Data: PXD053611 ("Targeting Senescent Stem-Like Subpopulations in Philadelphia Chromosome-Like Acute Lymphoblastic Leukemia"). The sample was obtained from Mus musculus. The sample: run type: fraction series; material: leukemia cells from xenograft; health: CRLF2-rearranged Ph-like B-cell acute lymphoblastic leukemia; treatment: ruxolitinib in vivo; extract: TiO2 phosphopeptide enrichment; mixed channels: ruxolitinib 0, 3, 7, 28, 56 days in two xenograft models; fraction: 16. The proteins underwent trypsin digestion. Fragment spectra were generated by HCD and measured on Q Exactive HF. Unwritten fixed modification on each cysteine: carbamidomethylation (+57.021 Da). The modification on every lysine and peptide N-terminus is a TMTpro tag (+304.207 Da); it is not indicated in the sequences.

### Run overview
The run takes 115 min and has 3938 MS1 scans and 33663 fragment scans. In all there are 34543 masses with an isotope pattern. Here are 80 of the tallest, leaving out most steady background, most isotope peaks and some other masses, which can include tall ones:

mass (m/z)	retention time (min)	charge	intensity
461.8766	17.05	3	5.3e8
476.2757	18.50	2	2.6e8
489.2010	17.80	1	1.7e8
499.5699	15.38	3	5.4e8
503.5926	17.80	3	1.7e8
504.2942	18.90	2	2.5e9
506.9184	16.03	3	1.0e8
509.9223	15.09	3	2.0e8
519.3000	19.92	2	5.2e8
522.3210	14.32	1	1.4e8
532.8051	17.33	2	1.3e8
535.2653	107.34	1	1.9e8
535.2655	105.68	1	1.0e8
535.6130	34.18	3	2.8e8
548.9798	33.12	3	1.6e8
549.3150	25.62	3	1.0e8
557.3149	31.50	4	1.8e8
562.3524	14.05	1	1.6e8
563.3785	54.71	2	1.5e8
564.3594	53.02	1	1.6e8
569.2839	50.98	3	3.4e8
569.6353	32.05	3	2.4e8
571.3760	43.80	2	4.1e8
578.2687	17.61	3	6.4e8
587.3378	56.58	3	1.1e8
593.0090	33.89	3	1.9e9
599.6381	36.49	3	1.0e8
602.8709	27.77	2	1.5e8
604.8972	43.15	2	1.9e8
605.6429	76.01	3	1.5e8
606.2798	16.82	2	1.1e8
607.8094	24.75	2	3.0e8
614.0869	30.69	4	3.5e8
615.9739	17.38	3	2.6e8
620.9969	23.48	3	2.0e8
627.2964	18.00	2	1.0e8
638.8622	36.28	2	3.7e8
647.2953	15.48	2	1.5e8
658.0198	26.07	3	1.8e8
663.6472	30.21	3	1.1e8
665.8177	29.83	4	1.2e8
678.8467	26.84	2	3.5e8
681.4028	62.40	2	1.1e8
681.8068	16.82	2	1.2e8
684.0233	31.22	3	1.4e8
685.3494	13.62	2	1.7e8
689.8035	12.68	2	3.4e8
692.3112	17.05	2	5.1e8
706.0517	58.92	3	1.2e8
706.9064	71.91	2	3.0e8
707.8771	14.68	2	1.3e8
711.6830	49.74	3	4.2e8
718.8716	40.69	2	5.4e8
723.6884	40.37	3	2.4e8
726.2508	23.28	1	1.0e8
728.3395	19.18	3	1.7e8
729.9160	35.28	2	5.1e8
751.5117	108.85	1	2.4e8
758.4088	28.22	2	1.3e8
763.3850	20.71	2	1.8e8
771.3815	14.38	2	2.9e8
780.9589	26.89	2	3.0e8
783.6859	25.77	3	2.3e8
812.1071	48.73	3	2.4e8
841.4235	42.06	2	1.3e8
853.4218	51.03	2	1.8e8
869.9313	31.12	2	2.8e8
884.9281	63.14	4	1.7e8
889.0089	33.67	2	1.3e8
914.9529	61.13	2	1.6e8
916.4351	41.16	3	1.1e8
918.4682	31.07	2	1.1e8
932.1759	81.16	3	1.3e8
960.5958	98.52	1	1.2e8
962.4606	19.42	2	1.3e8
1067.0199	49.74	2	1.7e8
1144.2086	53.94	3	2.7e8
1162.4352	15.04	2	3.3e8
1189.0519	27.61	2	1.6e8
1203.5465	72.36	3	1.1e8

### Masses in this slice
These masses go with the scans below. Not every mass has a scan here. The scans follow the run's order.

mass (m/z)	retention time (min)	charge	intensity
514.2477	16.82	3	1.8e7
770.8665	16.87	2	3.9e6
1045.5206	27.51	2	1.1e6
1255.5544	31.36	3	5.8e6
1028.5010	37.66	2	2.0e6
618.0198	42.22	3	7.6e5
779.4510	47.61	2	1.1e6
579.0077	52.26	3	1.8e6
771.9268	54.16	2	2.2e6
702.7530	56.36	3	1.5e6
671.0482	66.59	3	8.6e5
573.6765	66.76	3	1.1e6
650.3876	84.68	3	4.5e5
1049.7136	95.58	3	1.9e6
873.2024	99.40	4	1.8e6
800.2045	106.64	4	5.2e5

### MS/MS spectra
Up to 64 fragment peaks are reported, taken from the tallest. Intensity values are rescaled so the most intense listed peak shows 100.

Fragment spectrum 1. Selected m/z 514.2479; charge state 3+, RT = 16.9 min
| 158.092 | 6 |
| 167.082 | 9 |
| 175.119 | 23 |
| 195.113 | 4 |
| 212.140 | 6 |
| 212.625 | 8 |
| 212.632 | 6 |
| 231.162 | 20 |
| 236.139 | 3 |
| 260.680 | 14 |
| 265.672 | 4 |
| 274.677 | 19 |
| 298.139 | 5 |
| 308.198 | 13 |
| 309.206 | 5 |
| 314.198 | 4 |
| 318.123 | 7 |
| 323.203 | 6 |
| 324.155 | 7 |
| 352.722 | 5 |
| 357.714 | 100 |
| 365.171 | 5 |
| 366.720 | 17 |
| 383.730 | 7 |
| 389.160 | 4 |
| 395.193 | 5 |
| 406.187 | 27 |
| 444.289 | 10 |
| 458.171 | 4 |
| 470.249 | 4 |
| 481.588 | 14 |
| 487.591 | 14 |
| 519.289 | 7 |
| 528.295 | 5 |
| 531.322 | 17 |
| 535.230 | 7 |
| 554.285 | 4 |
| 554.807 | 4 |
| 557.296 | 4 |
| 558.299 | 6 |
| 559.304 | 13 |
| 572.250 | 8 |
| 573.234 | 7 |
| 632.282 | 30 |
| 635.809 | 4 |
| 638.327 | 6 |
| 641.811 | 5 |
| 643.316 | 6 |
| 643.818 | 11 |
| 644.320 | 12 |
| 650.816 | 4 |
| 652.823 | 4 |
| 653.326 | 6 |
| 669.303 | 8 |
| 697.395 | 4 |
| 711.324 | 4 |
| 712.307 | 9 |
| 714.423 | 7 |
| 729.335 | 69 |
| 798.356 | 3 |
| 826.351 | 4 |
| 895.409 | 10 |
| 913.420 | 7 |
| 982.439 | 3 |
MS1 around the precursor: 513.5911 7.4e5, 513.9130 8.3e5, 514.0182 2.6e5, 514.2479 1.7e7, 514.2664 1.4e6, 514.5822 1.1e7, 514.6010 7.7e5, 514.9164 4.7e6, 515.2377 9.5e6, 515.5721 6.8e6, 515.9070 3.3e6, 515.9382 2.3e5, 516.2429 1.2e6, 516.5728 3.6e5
Labelled peaks: 175.119 [y1], 406.187 [y3], 535.230 [y4], 632.282 [y5], 729.335 [y6], 365.171 [y6²⁺], 231.162 [b1²⁺], 274.677 [b2²⁺], 323.203 [b3²⁺], 158.092 [y1-NH3], 318.123 [y2-NH3], 389.160 [y3-NH3], 711.324 [y6-H2O], 712.307 [y6-NH3], 798.356 [y7-H3PO4], 895.409 [y8-H3PO4], 982.439 [y9-H3PO4], 531.322 [b2-NH3], 265.672 [b2-H2O²⁺], 314.198 [b3-H2O²⁺], 714.423 [b4-H3PO4], 357.714 [b4-H3PO4²⁺], 519.289 [b7-H3PO4²⁺], 554.807 [b8-H3PO4²⁺], 481.588 [precursor-H3PO4³⁺], 195.113 [internal PP], 298.139 [internal PEA], 324.155 [internal PPE], 395.193 [internal PPEA], 458.171 [internal PEAC]
Best match: RSPS[+79.9663]PPEACR (0.90); or RS[+79.9663]PSPPEACR (0.10)

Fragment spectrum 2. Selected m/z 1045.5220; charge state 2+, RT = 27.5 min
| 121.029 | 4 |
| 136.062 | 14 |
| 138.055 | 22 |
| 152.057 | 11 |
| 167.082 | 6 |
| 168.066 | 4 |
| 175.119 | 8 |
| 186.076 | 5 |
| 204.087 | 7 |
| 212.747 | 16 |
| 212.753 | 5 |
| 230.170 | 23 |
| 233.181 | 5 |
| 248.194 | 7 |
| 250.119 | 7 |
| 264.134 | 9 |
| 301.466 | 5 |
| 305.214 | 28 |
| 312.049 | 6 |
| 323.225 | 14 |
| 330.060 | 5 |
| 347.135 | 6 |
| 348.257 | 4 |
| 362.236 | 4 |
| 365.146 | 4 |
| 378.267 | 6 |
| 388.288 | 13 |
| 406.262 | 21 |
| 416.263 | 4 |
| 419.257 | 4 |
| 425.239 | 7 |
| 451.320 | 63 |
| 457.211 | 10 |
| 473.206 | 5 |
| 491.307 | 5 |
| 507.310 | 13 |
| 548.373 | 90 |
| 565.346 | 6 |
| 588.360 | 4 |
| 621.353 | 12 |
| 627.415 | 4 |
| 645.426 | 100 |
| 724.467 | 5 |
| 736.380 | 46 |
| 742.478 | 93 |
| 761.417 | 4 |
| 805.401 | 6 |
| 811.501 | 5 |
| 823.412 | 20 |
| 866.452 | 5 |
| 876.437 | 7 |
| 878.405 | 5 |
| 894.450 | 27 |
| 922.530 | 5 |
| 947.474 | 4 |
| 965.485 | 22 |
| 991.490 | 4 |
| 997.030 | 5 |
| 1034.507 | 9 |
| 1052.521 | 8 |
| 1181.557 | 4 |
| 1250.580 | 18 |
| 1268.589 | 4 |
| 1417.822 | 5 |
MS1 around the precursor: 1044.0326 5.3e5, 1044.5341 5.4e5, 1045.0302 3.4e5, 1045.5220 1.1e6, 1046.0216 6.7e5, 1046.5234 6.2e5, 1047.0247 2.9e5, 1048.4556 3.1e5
Labelled peaks: 451.320 [y1], 548.373 [y2], 645.426 [y3], 742.478 [y4], 406.262 [b1], 507.310 [b2], 621.353 [b3], 736.380 [b4], 823.412 [b5], 894.450 [b6], 965.485 [b7], 1052.521 [b8], 1181.557 [b9], 627.415 [y3-H2O], 724.467 [y4-H2O], 811.501 [y5-H3PO4], 805.401 [b5-H2O], 876.437 [b6-H2O], 947.474 [b7-H2O], 1034.507 [b8-H2O], 1250.580 [b10-H3PO4], 378.267 [a1], 866.452 [a6], 305.214 [whole tag]
Best match: TTNDSAASES[+79.9663]PPPK (0.99)

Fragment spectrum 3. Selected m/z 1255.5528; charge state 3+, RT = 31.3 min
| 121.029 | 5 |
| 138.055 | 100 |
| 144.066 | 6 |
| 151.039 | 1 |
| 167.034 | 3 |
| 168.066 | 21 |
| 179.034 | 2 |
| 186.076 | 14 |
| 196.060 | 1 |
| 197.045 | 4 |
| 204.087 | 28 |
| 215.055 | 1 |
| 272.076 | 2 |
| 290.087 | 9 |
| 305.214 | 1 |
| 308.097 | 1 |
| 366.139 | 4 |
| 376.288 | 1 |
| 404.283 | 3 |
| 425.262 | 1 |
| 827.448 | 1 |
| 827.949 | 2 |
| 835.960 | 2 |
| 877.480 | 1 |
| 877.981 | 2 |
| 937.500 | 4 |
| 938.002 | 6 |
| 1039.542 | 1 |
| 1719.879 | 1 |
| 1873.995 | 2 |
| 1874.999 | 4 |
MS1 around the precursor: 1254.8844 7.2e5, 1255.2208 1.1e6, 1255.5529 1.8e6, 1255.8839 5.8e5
Labelled peaks: none made
Best match: unidentified

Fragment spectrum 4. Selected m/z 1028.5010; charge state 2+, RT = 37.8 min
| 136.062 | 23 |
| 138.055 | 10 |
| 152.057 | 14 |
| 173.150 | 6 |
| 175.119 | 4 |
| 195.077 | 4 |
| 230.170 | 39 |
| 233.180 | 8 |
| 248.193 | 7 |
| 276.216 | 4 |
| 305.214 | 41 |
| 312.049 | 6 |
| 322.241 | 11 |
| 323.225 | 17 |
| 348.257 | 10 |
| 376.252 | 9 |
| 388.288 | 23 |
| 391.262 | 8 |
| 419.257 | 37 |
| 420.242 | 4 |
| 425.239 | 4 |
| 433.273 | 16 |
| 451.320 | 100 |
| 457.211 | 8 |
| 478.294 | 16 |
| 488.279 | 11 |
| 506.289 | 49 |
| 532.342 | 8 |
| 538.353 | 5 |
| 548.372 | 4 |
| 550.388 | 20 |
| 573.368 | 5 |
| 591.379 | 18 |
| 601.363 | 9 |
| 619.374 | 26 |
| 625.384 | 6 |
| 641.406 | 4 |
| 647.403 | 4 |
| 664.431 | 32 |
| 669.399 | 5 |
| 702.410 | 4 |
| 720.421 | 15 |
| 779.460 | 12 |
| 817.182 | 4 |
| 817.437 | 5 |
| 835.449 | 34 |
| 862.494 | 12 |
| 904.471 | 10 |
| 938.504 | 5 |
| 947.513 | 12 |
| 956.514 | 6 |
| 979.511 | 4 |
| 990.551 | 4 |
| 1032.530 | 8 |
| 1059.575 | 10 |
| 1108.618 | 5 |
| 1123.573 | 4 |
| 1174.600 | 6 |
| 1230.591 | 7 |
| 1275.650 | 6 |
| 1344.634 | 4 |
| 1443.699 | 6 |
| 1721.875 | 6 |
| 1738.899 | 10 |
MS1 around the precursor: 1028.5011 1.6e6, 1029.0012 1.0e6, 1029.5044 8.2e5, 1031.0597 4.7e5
Labelled peaks: 451.320 [y1], 550.388 [y2], 664.431 [y3], 779.460 [y4], 419.257 [b1], 506.289 [b2], 619.374 [b3], 720.421 [b4], 835.449 [b5], 647.403 [y3-NH3], 862.494 [y5-CH4SO], 990.551 [y6-CH4SO], 1123.573 [y7-H3PO4], 488.279 [b2-H2O], 601.363 [b3-H2O], 702.410 [b4-H2O], 817.437 [b5-H2O], 904.471 [b6-H3PO4], 1032.530 [b7-H3PO4], 391.262 [a1], 478.294 [a2], 591.379 [a3], 979.511 [precursor-H3PO4²⁺], 305.214 [whole tag]
Best match: NSITDS[+79.9663]QM[+15.9949]DNVK (0.99)

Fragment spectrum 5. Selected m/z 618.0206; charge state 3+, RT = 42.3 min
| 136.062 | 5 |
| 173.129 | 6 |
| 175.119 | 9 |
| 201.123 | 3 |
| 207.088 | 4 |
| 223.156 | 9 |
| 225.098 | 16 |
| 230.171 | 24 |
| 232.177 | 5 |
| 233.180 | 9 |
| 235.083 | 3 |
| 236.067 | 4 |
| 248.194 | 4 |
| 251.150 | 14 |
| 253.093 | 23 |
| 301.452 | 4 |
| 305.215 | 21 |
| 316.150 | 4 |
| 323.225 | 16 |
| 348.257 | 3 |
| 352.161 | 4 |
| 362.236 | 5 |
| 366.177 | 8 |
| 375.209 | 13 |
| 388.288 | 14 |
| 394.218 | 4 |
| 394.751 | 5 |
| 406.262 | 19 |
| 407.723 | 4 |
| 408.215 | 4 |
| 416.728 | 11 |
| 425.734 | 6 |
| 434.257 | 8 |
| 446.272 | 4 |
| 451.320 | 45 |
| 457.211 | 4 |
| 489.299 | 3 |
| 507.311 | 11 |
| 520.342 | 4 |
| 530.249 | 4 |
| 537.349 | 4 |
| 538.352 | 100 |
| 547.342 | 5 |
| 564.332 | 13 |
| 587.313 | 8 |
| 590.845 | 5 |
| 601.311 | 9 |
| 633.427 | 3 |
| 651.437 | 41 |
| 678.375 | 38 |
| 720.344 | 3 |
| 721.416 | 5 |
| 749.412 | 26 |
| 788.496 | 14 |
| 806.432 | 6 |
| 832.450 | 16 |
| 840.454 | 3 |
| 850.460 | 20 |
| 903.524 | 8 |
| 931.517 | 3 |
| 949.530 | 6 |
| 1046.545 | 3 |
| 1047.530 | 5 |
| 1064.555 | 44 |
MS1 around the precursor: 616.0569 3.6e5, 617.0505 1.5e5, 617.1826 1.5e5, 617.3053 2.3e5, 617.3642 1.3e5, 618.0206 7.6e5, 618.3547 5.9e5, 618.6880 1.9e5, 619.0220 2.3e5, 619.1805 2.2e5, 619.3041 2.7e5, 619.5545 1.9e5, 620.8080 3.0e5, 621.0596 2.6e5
Labelled peaks: 451.320 [y1], 538.352 [y2], 651.437 [y3], 788.496 [y4], 394.751 [y4²⁺], 903.524 [y5], 406.262 [b1], 507.311 [b2], 564.332 [b3], 678.375 [b4], 749.412 [b5], 850.460 [b6], 949.530 [b7], 1064.555 [b8], 601.311 [b9²⁺], 520.342 [y2-H2O], 633.427 [y3-H2O], 489.299 [b2-H2O], 832.450 [b6-H2O], 931.517 [b7-H2O], 1046.545 [b8-H2O], 1047.530 [b8-NH3], 721.416 [a5], 173.129 [internal TV-CO], 201.123 [internal TV], 223.156 [internal HL-CO], 225.098 [internal DH-CO], 251.150 [internal HL], 253.093 [internal DH], 316.150 [internal TVD], 352.161 [internal VDH], 366.177 [internal DHL], 305.215 [whole tag]
Best match: TTGNATVDHLSK (0.99)

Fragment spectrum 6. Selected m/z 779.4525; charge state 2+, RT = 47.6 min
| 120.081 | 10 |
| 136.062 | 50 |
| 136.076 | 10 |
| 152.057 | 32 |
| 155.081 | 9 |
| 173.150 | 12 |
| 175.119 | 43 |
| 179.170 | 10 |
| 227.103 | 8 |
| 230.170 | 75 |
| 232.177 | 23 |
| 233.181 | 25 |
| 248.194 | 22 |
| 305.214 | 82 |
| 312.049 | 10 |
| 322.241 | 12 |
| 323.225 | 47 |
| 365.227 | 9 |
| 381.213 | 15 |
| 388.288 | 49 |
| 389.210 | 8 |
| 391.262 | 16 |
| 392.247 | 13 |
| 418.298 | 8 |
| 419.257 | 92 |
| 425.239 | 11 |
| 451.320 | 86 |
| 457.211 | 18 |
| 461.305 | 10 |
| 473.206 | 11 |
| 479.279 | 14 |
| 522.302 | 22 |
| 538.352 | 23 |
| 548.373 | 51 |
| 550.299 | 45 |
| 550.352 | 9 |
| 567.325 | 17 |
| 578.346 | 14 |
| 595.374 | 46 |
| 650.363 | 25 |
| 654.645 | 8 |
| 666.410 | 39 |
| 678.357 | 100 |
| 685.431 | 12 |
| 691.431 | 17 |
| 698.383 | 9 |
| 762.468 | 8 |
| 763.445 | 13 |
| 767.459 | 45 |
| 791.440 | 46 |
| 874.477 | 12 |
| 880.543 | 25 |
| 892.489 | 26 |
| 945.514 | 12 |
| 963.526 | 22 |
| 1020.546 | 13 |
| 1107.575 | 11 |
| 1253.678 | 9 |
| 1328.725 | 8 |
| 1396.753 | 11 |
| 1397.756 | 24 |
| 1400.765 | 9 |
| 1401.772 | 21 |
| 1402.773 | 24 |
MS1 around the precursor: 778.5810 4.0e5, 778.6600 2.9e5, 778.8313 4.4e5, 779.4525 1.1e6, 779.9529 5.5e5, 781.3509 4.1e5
Labelled peaks: 451.320 [y1], 538.352 [y2], 595.374 [y3], 666.410 [y4], 767.459 [y5], 880.543 [y6], 419.257 [b1], 550.299 [b2], 678.357 [b3], 791.440 [b4], 892.489 [b5], 963.526 [b6], 1020.546 [b7], 1107.575 [b8], 578.346 [y3-NH3], 874.477 [b5-H2O], 945.514 [b6-H2O], 391.262 [a1], 522.302 [a2], 650.363 [a3], 763.445 [a4], 305.214 [whole tag]
Best match: NMQLTAGSK (0.99)

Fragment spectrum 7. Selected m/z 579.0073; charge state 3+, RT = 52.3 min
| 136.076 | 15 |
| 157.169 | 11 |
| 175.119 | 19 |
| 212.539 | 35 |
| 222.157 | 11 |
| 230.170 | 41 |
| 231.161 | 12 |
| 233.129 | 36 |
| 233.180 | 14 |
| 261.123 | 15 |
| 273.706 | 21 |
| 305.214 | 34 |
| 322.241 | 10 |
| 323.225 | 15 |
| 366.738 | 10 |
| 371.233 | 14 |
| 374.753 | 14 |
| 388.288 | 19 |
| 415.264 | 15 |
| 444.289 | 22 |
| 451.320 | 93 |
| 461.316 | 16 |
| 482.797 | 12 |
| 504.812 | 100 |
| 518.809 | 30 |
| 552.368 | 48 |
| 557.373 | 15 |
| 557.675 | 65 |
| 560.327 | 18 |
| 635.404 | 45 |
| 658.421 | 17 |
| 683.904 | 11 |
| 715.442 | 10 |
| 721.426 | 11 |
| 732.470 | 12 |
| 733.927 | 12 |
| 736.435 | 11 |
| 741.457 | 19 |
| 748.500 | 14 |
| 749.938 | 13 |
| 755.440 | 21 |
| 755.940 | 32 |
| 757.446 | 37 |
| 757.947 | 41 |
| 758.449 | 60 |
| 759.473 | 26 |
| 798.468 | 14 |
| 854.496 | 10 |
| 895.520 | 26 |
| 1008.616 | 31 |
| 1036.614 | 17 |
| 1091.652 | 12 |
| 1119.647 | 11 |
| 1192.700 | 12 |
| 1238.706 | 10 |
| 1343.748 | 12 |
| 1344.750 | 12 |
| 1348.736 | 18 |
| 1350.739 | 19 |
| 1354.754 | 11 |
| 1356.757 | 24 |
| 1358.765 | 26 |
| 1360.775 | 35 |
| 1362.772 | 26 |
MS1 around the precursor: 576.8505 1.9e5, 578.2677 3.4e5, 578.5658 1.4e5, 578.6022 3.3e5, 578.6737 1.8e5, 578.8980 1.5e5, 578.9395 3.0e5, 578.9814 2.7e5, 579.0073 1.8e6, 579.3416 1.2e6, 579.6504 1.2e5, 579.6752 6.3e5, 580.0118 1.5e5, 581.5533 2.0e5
Labelled peaks: 451.320 [y1], 552.368 [y2], 461.316 [b1], 231.161 [b1²⁺], 1036.614 [b6], 518.809 [b6²⁺], 635.404 [y3-CH4SO], 798.468 [y4-CH4SO], 895.520 [y5-CH4SO], 557.373 [b2-NH3], 658.421 [b3-NH3], 759.473 [b4-NH3], 1119.647 [b7-CH4SO], 1008.616 [a6], 557.675 [precursor-CH4SO³⁺], 136.076 [Y immonium], 305.214 [whole tag]
Best match: RITTPYM[+15.9949]TK (0.95)

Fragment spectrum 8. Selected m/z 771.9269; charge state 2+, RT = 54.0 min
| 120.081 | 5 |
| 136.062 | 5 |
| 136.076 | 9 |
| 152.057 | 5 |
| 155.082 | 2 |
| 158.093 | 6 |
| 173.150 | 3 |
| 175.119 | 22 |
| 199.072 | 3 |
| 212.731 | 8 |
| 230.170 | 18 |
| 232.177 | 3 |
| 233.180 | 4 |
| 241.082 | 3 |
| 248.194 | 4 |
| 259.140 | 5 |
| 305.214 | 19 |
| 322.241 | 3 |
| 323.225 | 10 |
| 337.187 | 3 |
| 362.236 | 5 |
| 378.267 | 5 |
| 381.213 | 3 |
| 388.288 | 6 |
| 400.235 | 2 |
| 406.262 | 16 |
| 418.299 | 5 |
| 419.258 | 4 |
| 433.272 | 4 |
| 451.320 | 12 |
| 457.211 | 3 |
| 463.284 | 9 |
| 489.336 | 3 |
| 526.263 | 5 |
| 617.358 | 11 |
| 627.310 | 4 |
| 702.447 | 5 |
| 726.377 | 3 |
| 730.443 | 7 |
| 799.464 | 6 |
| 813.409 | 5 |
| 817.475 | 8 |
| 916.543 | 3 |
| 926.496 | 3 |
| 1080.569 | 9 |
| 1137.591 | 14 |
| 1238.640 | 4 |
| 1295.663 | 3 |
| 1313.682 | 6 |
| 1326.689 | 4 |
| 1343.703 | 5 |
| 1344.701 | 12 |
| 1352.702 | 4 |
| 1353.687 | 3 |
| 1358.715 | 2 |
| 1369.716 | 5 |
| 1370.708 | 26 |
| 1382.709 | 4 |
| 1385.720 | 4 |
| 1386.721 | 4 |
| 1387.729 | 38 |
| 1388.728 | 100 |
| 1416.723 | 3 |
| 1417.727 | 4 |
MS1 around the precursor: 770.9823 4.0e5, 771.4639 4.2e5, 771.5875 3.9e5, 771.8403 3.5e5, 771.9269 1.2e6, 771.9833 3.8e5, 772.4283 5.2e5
Labelled peaks: 175.119 [y1], 526.263 [y4], 627.310 [y5], 726.377 [y6], 813.409 [y7], 926.496 [y8], 1080.569 [y10], 1137.591 [y11], 406.262 [b1], 463.284 [b2], 617.358 [b4], 730.443 [b5], 817.475 [b6], 916.543 [b7], 158.093 [y1-NH3], 259.140 [y2-NH3], 799.464 [b6-H2O], 378.267 [a1], 702.447 [a5], 136.076 [Y immonium], 305.214 [whole tag]
Best match: TGPGLSVTSYTR (0.99)

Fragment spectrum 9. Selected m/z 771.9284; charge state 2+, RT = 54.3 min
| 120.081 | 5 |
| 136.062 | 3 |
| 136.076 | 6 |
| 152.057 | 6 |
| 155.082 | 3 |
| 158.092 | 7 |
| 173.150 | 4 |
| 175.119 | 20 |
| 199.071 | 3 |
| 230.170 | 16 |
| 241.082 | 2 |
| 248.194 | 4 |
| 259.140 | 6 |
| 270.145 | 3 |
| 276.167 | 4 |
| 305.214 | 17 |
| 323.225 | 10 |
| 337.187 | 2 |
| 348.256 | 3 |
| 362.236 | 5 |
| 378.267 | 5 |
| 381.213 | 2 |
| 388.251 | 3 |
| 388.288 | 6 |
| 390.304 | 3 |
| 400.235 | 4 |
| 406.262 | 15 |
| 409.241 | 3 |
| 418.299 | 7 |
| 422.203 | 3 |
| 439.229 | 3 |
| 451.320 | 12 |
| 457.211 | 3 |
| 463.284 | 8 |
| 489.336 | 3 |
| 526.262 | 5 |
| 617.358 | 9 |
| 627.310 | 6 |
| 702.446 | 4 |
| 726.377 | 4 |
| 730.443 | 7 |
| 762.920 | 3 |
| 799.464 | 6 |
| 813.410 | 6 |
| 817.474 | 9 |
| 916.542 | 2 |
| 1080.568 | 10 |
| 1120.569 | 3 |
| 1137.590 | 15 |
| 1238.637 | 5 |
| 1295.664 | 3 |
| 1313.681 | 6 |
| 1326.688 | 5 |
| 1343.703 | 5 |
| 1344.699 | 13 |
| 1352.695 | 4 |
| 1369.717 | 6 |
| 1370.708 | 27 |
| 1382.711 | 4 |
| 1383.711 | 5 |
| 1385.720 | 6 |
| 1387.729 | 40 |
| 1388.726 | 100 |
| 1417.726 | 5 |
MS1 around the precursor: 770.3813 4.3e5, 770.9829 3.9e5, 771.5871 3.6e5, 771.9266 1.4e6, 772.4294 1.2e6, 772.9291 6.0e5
The same precursor as scan 8 and at about the same time. Shared peaks include scan 8's b7, y1, y4, y5, y6, y7, y10 and y11.
Labelled peaks: 175.119 [y1], 276.167 [y2], 439.229 [y3], 526.262 [y4], 627.310 [y5], 726.377 [y6], 813.410 [y7], 1080.568 [y10], 1137.590 [y11], 406.262 [b1], 463.284 [b2], 617.358 [b4], 730.443 [b5], 817.474 [b6], 916.542 [b7], 158.092 [y1-NH3], 259.140 [y2-NH3], 422.203 [y3-NH3], 1120.569 [y11-NH3], 799.464 [b6-H2O], 378.267 [a1], 702.446 [a5], 762.920 [precursor-H2O²⁺], 136.076 [Y immonium], 305.214 [whole tag]
Best match: TGPGLSVTSYTR (0.99)

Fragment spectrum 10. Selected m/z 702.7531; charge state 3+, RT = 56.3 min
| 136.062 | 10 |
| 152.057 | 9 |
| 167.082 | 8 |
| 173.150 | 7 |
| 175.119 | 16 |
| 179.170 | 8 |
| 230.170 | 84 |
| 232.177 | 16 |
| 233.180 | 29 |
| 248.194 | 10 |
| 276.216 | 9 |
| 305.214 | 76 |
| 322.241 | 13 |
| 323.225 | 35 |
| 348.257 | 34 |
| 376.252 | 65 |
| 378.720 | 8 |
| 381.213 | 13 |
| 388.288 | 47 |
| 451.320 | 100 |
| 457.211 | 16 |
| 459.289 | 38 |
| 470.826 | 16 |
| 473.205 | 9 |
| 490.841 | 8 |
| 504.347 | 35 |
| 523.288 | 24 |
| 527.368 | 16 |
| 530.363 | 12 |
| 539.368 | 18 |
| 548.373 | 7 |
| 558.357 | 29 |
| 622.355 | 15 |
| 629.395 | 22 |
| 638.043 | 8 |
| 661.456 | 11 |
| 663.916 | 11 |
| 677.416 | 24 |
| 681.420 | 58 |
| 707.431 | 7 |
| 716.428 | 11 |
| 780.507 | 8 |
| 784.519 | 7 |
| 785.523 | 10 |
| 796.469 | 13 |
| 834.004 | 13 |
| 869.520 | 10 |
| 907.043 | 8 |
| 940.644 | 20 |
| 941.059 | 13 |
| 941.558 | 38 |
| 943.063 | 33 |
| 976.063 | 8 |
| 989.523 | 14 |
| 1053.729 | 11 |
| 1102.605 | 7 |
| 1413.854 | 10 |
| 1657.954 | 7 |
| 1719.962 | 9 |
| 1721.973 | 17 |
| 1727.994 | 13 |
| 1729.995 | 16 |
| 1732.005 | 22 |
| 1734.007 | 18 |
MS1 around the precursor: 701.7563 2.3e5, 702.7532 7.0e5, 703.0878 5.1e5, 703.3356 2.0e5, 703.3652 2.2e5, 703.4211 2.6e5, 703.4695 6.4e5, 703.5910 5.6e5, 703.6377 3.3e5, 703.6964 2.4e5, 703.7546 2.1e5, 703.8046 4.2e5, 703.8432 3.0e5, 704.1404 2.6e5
Labelled peaks: 451.320 [y1], 940.644 [y3], 470.826 [y3²⁺], 1053.729 [y4], 527.368 [y4²⁺], 663.916 [y7²⁺], 1413.854 [y8], 707.431 [y8²⁺], 376.252 [b1], 523.288 [b2], 622.355 [b3], 459.289 [b2-CH4SO], 558.357 [b3-CH4SO], 629.395 [b4-CH4SO], 716.428 [b5-CH4SO], 989.523 [b8-CH4SO], 1102.605 [b9-CH4SO], 348.257 [a1], 681.420 [precursor-CH4SO³⁺], 305.214 [whole tag]
Best match: AM[+15.9949]VASGSELGKK (0.99)

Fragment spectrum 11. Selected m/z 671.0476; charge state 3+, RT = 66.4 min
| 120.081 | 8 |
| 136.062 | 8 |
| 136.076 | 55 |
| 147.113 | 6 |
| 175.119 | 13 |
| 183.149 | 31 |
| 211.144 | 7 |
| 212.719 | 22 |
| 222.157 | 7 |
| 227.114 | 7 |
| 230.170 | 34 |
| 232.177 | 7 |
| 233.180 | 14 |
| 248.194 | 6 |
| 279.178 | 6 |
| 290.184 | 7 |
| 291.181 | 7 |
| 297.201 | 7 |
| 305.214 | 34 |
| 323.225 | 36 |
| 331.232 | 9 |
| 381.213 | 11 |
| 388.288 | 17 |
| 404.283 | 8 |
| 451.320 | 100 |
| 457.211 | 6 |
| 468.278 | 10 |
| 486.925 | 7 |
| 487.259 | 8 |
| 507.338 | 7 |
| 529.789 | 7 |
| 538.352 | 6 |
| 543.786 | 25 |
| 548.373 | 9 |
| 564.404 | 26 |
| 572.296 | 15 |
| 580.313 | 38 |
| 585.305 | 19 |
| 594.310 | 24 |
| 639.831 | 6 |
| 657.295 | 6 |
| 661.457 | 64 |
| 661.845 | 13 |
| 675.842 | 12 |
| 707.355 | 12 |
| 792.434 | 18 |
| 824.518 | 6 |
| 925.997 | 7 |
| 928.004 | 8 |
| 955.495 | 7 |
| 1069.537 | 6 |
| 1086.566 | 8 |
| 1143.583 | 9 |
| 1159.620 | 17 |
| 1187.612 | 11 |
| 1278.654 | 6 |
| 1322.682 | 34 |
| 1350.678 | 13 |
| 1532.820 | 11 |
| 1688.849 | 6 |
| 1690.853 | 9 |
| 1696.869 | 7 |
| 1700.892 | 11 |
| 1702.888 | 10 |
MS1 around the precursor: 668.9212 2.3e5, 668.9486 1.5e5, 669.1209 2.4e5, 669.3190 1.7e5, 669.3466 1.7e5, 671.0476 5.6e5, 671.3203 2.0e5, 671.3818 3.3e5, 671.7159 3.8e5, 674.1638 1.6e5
Labelled peaks: 451.320 [y1], 564.404 [y2], 661.457 [y3], 331.232 [y3²⁺], 824.518 [y4], 468.278 [b1], 1086.566 [b6], 543.786 [b6²⁺], 1187.612 [b7], 594.310 [b7²⁺], 1350.678 [b8], 675.842 [b8²⁺], 792.434 [b4-NH3], 955.495 [b5-NH3], 1069.537 [b6-NH3], 585.305 [b7-H2O²⁺], 1159.620 [a7], 1322.682 [a8], 183.149 [internal PI-CO], 211.144 [internal PI], 136.076 [Y immonium], 305.214 [whole tag]
Best match: YRGQYNTYPIK (0.99)

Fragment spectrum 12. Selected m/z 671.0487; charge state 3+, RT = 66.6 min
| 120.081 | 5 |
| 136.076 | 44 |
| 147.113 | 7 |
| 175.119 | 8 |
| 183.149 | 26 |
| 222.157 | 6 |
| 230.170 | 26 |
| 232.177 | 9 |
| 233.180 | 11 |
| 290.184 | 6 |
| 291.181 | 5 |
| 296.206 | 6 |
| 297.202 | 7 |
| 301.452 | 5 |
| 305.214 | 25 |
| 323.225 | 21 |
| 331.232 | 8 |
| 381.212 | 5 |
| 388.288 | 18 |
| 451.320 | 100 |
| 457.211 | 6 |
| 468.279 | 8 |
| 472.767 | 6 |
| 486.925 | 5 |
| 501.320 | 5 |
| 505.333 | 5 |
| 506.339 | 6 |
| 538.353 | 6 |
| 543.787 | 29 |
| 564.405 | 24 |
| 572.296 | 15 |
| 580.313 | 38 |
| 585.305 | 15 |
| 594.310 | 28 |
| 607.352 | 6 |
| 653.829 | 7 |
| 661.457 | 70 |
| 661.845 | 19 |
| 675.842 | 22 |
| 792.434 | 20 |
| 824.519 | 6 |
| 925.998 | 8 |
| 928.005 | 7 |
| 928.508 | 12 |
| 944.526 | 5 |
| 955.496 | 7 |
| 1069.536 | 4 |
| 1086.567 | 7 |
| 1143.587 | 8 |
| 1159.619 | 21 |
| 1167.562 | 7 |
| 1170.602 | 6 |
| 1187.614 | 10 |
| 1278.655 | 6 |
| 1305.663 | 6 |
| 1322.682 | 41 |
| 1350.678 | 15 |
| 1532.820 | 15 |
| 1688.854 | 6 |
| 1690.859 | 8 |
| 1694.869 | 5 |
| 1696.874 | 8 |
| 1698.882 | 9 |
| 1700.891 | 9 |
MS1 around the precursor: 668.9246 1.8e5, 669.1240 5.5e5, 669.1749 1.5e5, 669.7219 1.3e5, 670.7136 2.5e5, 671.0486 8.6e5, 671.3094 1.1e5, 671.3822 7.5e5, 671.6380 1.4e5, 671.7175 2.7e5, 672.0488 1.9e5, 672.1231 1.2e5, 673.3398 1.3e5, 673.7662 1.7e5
The same precursor as scan 11 and at about the same time. Shared peaks include that scan's b7²⁺, b8, b8²⁺, y1, y2, y3, y3²⁺ and y4.
Labelled peaks: 451.320 [y1], 564.405 [y2], 661.457 [y3], 331.232 [y3²⁺], 824.519 [y4], 468.279 [b1], 1086.567 [b6], 543.787 [b6²⁺], 1187.614 [b7], 594.310 [b7²⁺], 1350.678 [b8], 675.842 [b8²⁺], 607.352 [b2-NH3], 792.434 [b4-NH3], 955.496 [b5-NH3], 1069.536 [b6-NH3], 585.305 [b7-H2O²⁺], 1159.619 [a7], 1322.682 [a8], 136.076 [Y immonium], 305.214 [whole tag]
Best match: YRGQYNTYPIK (0.99)

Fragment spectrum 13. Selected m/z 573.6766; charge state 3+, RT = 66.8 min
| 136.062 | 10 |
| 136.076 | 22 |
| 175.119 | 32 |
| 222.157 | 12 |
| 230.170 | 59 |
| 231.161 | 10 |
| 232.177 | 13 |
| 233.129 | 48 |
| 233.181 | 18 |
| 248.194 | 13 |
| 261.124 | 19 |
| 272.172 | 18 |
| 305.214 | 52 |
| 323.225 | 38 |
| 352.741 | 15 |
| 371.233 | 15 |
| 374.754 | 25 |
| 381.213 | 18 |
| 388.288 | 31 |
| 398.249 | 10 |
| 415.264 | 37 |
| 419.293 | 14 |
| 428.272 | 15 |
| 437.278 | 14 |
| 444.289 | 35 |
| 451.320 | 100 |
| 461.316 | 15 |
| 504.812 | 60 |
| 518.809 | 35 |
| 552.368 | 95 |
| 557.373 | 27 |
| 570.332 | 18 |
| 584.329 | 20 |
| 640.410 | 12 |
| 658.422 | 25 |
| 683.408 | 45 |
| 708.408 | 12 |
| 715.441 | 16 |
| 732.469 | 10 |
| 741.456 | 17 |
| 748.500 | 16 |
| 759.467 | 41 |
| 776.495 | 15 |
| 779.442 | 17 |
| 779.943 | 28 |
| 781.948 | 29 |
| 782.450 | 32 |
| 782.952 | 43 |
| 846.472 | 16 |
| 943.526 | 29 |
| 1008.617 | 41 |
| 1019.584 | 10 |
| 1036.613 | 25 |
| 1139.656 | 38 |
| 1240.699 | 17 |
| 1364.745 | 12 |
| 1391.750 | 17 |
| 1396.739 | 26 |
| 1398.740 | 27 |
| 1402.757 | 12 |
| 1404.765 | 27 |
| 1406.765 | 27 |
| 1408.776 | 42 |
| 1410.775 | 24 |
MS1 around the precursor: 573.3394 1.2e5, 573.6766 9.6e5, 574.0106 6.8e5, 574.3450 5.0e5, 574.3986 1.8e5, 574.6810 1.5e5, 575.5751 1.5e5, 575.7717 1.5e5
Relative to scan 7, this peptide measures about 15.99 Da lighter. Recurring here: scan 7's b1, b1²⁺, b6, b6²⁺, y1 and y2.
Labelled peaks: 451.320 [y1], 552.368 [y2], 683.408 [y3], 846.472 [y4], 943.526 [y5], 461.316 [b1], 231.161 [b1²⁺], 776.495 [b4], 437.278 [b5²⁺], 1036.613 [b6], 518.809 [b6²⁺], 584.329 [b7²⁺], 1240.699 [y8-H2O], 557.373 [b2-NH3], 658.422 [b3-NH3], 759.467 [b4-NH3], 428.272 [b5-H2O²⁺], 1019.584 [b6-NH3], 748.500 [a4], 1008.617 [a6], 136.076 [Y immonium], 305.214 [whole tag]
Best match: RITTPYMTK (0.99)

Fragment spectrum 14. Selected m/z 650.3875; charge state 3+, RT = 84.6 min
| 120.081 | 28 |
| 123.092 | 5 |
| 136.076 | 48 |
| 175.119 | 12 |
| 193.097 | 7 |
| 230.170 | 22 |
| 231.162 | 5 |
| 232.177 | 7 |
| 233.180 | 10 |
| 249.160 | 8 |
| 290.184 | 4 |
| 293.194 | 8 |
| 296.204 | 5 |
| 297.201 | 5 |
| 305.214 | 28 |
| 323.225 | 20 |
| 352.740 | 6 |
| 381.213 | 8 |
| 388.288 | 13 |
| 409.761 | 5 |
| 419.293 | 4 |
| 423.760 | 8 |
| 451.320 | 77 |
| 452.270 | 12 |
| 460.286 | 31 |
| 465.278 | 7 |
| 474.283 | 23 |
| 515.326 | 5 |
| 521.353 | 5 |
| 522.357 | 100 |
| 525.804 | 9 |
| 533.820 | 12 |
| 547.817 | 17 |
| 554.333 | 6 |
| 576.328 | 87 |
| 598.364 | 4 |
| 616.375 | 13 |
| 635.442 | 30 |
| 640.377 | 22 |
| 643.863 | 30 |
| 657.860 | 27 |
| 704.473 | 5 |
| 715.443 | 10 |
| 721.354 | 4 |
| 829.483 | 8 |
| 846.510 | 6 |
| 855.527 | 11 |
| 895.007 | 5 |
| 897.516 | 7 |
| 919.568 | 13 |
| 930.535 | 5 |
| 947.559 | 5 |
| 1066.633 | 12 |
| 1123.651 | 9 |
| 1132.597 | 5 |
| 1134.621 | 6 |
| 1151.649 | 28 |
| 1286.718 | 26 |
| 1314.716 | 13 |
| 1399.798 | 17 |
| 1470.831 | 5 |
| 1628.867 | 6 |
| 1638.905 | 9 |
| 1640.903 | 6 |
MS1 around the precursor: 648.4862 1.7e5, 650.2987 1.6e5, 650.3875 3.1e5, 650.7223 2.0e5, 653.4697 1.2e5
Labelled peaks: 451.320 [y1], 522.357 [y2], 635.442 [y3], 855.527 [y5], 231.162 [b1²⁺], 846.510 [b5], 423.760 [b5²⁺], 947.559 [b6], 474.283 [b6²⁺], 547.817 [b7²⁺], 1151.649 [b8], 576.328 [b8²⁺], 1314.716 [b9], 657.860 [b9²⁺], 1399.798 [y10-H2O], 1470.831 [y11-H2O], 515.326 [b2-NH3], 616.375 [b3-NH3], 715.443 [b4-NH3], 829.483 [b5-NH3], 930.535 [b6-NH3], 465.278 [b6-H2O²⁺], 1134.621 [b8-NH3], 919.568 [a6], 1123.651 [a8], 1286.718 [a9], 120.081 [F immonium], 136.076 [Y immonium], 305.214 [whole tag]
Best match: RATVNTFGYIAK (0.99)

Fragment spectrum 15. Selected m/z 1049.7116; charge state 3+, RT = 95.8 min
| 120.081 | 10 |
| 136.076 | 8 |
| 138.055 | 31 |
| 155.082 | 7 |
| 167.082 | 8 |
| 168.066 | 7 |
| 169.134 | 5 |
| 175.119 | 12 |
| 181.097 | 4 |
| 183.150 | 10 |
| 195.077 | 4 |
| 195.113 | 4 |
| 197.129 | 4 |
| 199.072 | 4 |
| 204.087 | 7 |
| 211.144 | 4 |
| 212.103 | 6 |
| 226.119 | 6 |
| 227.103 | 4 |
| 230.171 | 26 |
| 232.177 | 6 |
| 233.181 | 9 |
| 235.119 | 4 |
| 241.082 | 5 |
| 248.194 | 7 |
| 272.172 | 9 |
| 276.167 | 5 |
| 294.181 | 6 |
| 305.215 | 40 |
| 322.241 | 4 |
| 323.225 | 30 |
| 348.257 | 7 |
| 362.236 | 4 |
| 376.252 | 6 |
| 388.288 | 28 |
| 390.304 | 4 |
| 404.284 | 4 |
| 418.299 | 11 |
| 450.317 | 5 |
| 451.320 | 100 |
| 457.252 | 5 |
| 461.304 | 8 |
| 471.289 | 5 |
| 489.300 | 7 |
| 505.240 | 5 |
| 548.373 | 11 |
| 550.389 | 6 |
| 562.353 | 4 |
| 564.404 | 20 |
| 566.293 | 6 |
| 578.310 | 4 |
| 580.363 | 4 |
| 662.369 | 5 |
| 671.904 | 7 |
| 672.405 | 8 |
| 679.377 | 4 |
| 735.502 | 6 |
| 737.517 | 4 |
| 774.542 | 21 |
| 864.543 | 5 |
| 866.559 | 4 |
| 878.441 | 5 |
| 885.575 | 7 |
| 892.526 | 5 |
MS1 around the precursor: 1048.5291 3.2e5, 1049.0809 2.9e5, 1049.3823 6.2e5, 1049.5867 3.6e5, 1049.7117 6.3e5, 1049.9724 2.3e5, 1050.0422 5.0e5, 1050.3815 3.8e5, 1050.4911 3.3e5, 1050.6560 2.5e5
Labelled peaks: none made
Best match: unidentified

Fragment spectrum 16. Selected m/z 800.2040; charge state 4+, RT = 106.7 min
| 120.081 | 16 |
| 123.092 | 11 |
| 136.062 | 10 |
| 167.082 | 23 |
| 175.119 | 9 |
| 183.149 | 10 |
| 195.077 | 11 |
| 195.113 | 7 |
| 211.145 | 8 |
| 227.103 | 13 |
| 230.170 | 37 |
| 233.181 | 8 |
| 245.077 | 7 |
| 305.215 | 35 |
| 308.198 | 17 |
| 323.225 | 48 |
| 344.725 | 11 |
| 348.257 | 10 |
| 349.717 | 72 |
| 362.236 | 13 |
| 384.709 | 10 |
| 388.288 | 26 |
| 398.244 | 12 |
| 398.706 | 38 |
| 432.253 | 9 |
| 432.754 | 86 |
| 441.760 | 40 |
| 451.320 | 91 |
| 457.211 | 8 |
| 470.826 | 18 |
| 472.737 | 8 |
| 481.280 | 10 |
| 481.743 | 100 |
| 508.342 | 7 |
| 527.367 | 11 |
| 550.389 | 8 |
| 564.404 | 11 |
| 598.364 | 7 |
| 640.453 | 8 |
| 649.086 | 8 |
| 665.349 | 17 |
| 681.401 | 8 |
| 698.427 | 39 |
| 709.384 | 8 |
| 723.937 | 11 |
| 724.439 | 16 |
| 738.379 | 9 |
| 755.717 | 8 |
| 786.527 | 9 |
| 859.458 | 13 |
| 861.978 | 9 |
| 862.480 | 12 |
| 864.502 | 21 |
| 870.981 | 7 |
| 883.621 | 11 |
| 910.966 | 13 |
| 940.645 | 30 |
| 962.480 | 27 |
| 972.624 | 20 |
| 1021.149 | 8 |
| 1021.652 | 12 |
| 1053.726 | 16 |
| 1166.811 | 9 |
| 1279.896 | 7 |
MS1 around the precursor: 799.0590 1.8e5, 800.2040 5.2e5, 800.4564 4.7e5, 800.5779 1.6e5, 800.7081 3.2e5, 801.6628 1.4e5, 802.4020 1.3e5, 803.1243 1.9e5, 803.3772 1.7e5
Labelled peaks: 451.320 [y1], 883.621 [y2], 940.645 [y3], 470.826 [y3²⁺], 1053.726 [y4], 527.367 [y4²⁺], 1166.811 [y5], 1279.896 [y6], 640.453 [y6²⁺], 972.624 [y12²⁺], 1021.149 [y13²⁺], 362.236 [b1], 308.198 [b3²⁺], 398.706 [b4²⁺], 598.364 [b3-NH3], 698.427 [b4-H3PO4], 349.717 [b4-H3PO4²⁺], 398.244 [b5-H3PO4²⁺], 962.480 [b6-H3PO4], 481.743 [b6-H3PO4²⁺], 910.966 [b14-H3PO4²⁺], 183.149 [internal PI-CO], 195.113 [internal PP], 211.145 [internal PI], 245.077 [internal ED], 665.349 [internal PPILED], 305.215 [whole tag], 1021.652 [y13²⁺ 13C]
Best match: GPRT[+79.9663]PS[+79.9663]PPPPILEDIILGKK (0.99)

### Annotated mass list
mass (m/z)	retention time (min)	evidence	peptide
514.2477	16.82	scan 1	RSPS[+79.9663]PPEACR (site uncertain)
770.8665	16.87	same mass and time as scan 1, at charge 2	RSPS[+79.9663]PPEACR (site uncertain)
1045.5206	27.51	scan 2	TTNDSAASES[+79.9663]PPPK
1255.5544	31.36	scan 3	unlabelled
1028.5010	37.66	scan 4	NSITDS[+79.9663]QM[+15.9949]DNVK
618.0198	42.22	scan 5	TTGNATVDHLSK
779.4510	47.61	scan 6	NMQLTAGSK
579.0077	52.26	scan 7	RITTPYM[+15.9949]TK
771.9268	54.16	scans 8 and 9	TGPGLSVTSYTR
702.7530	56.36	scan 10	AM[+15.9949]VASGSELGKK
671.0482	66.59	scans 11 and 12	YRGQYNTYPIK
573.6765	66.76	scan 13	RITTPYMTK
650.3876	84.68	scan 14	RATVNTFGYIAK
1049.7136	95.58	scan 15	unlabelled
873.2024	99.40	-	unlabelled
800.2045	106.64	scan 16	GPRT[+79.9663]PS[+79.9663]PPPPILEDIILGKK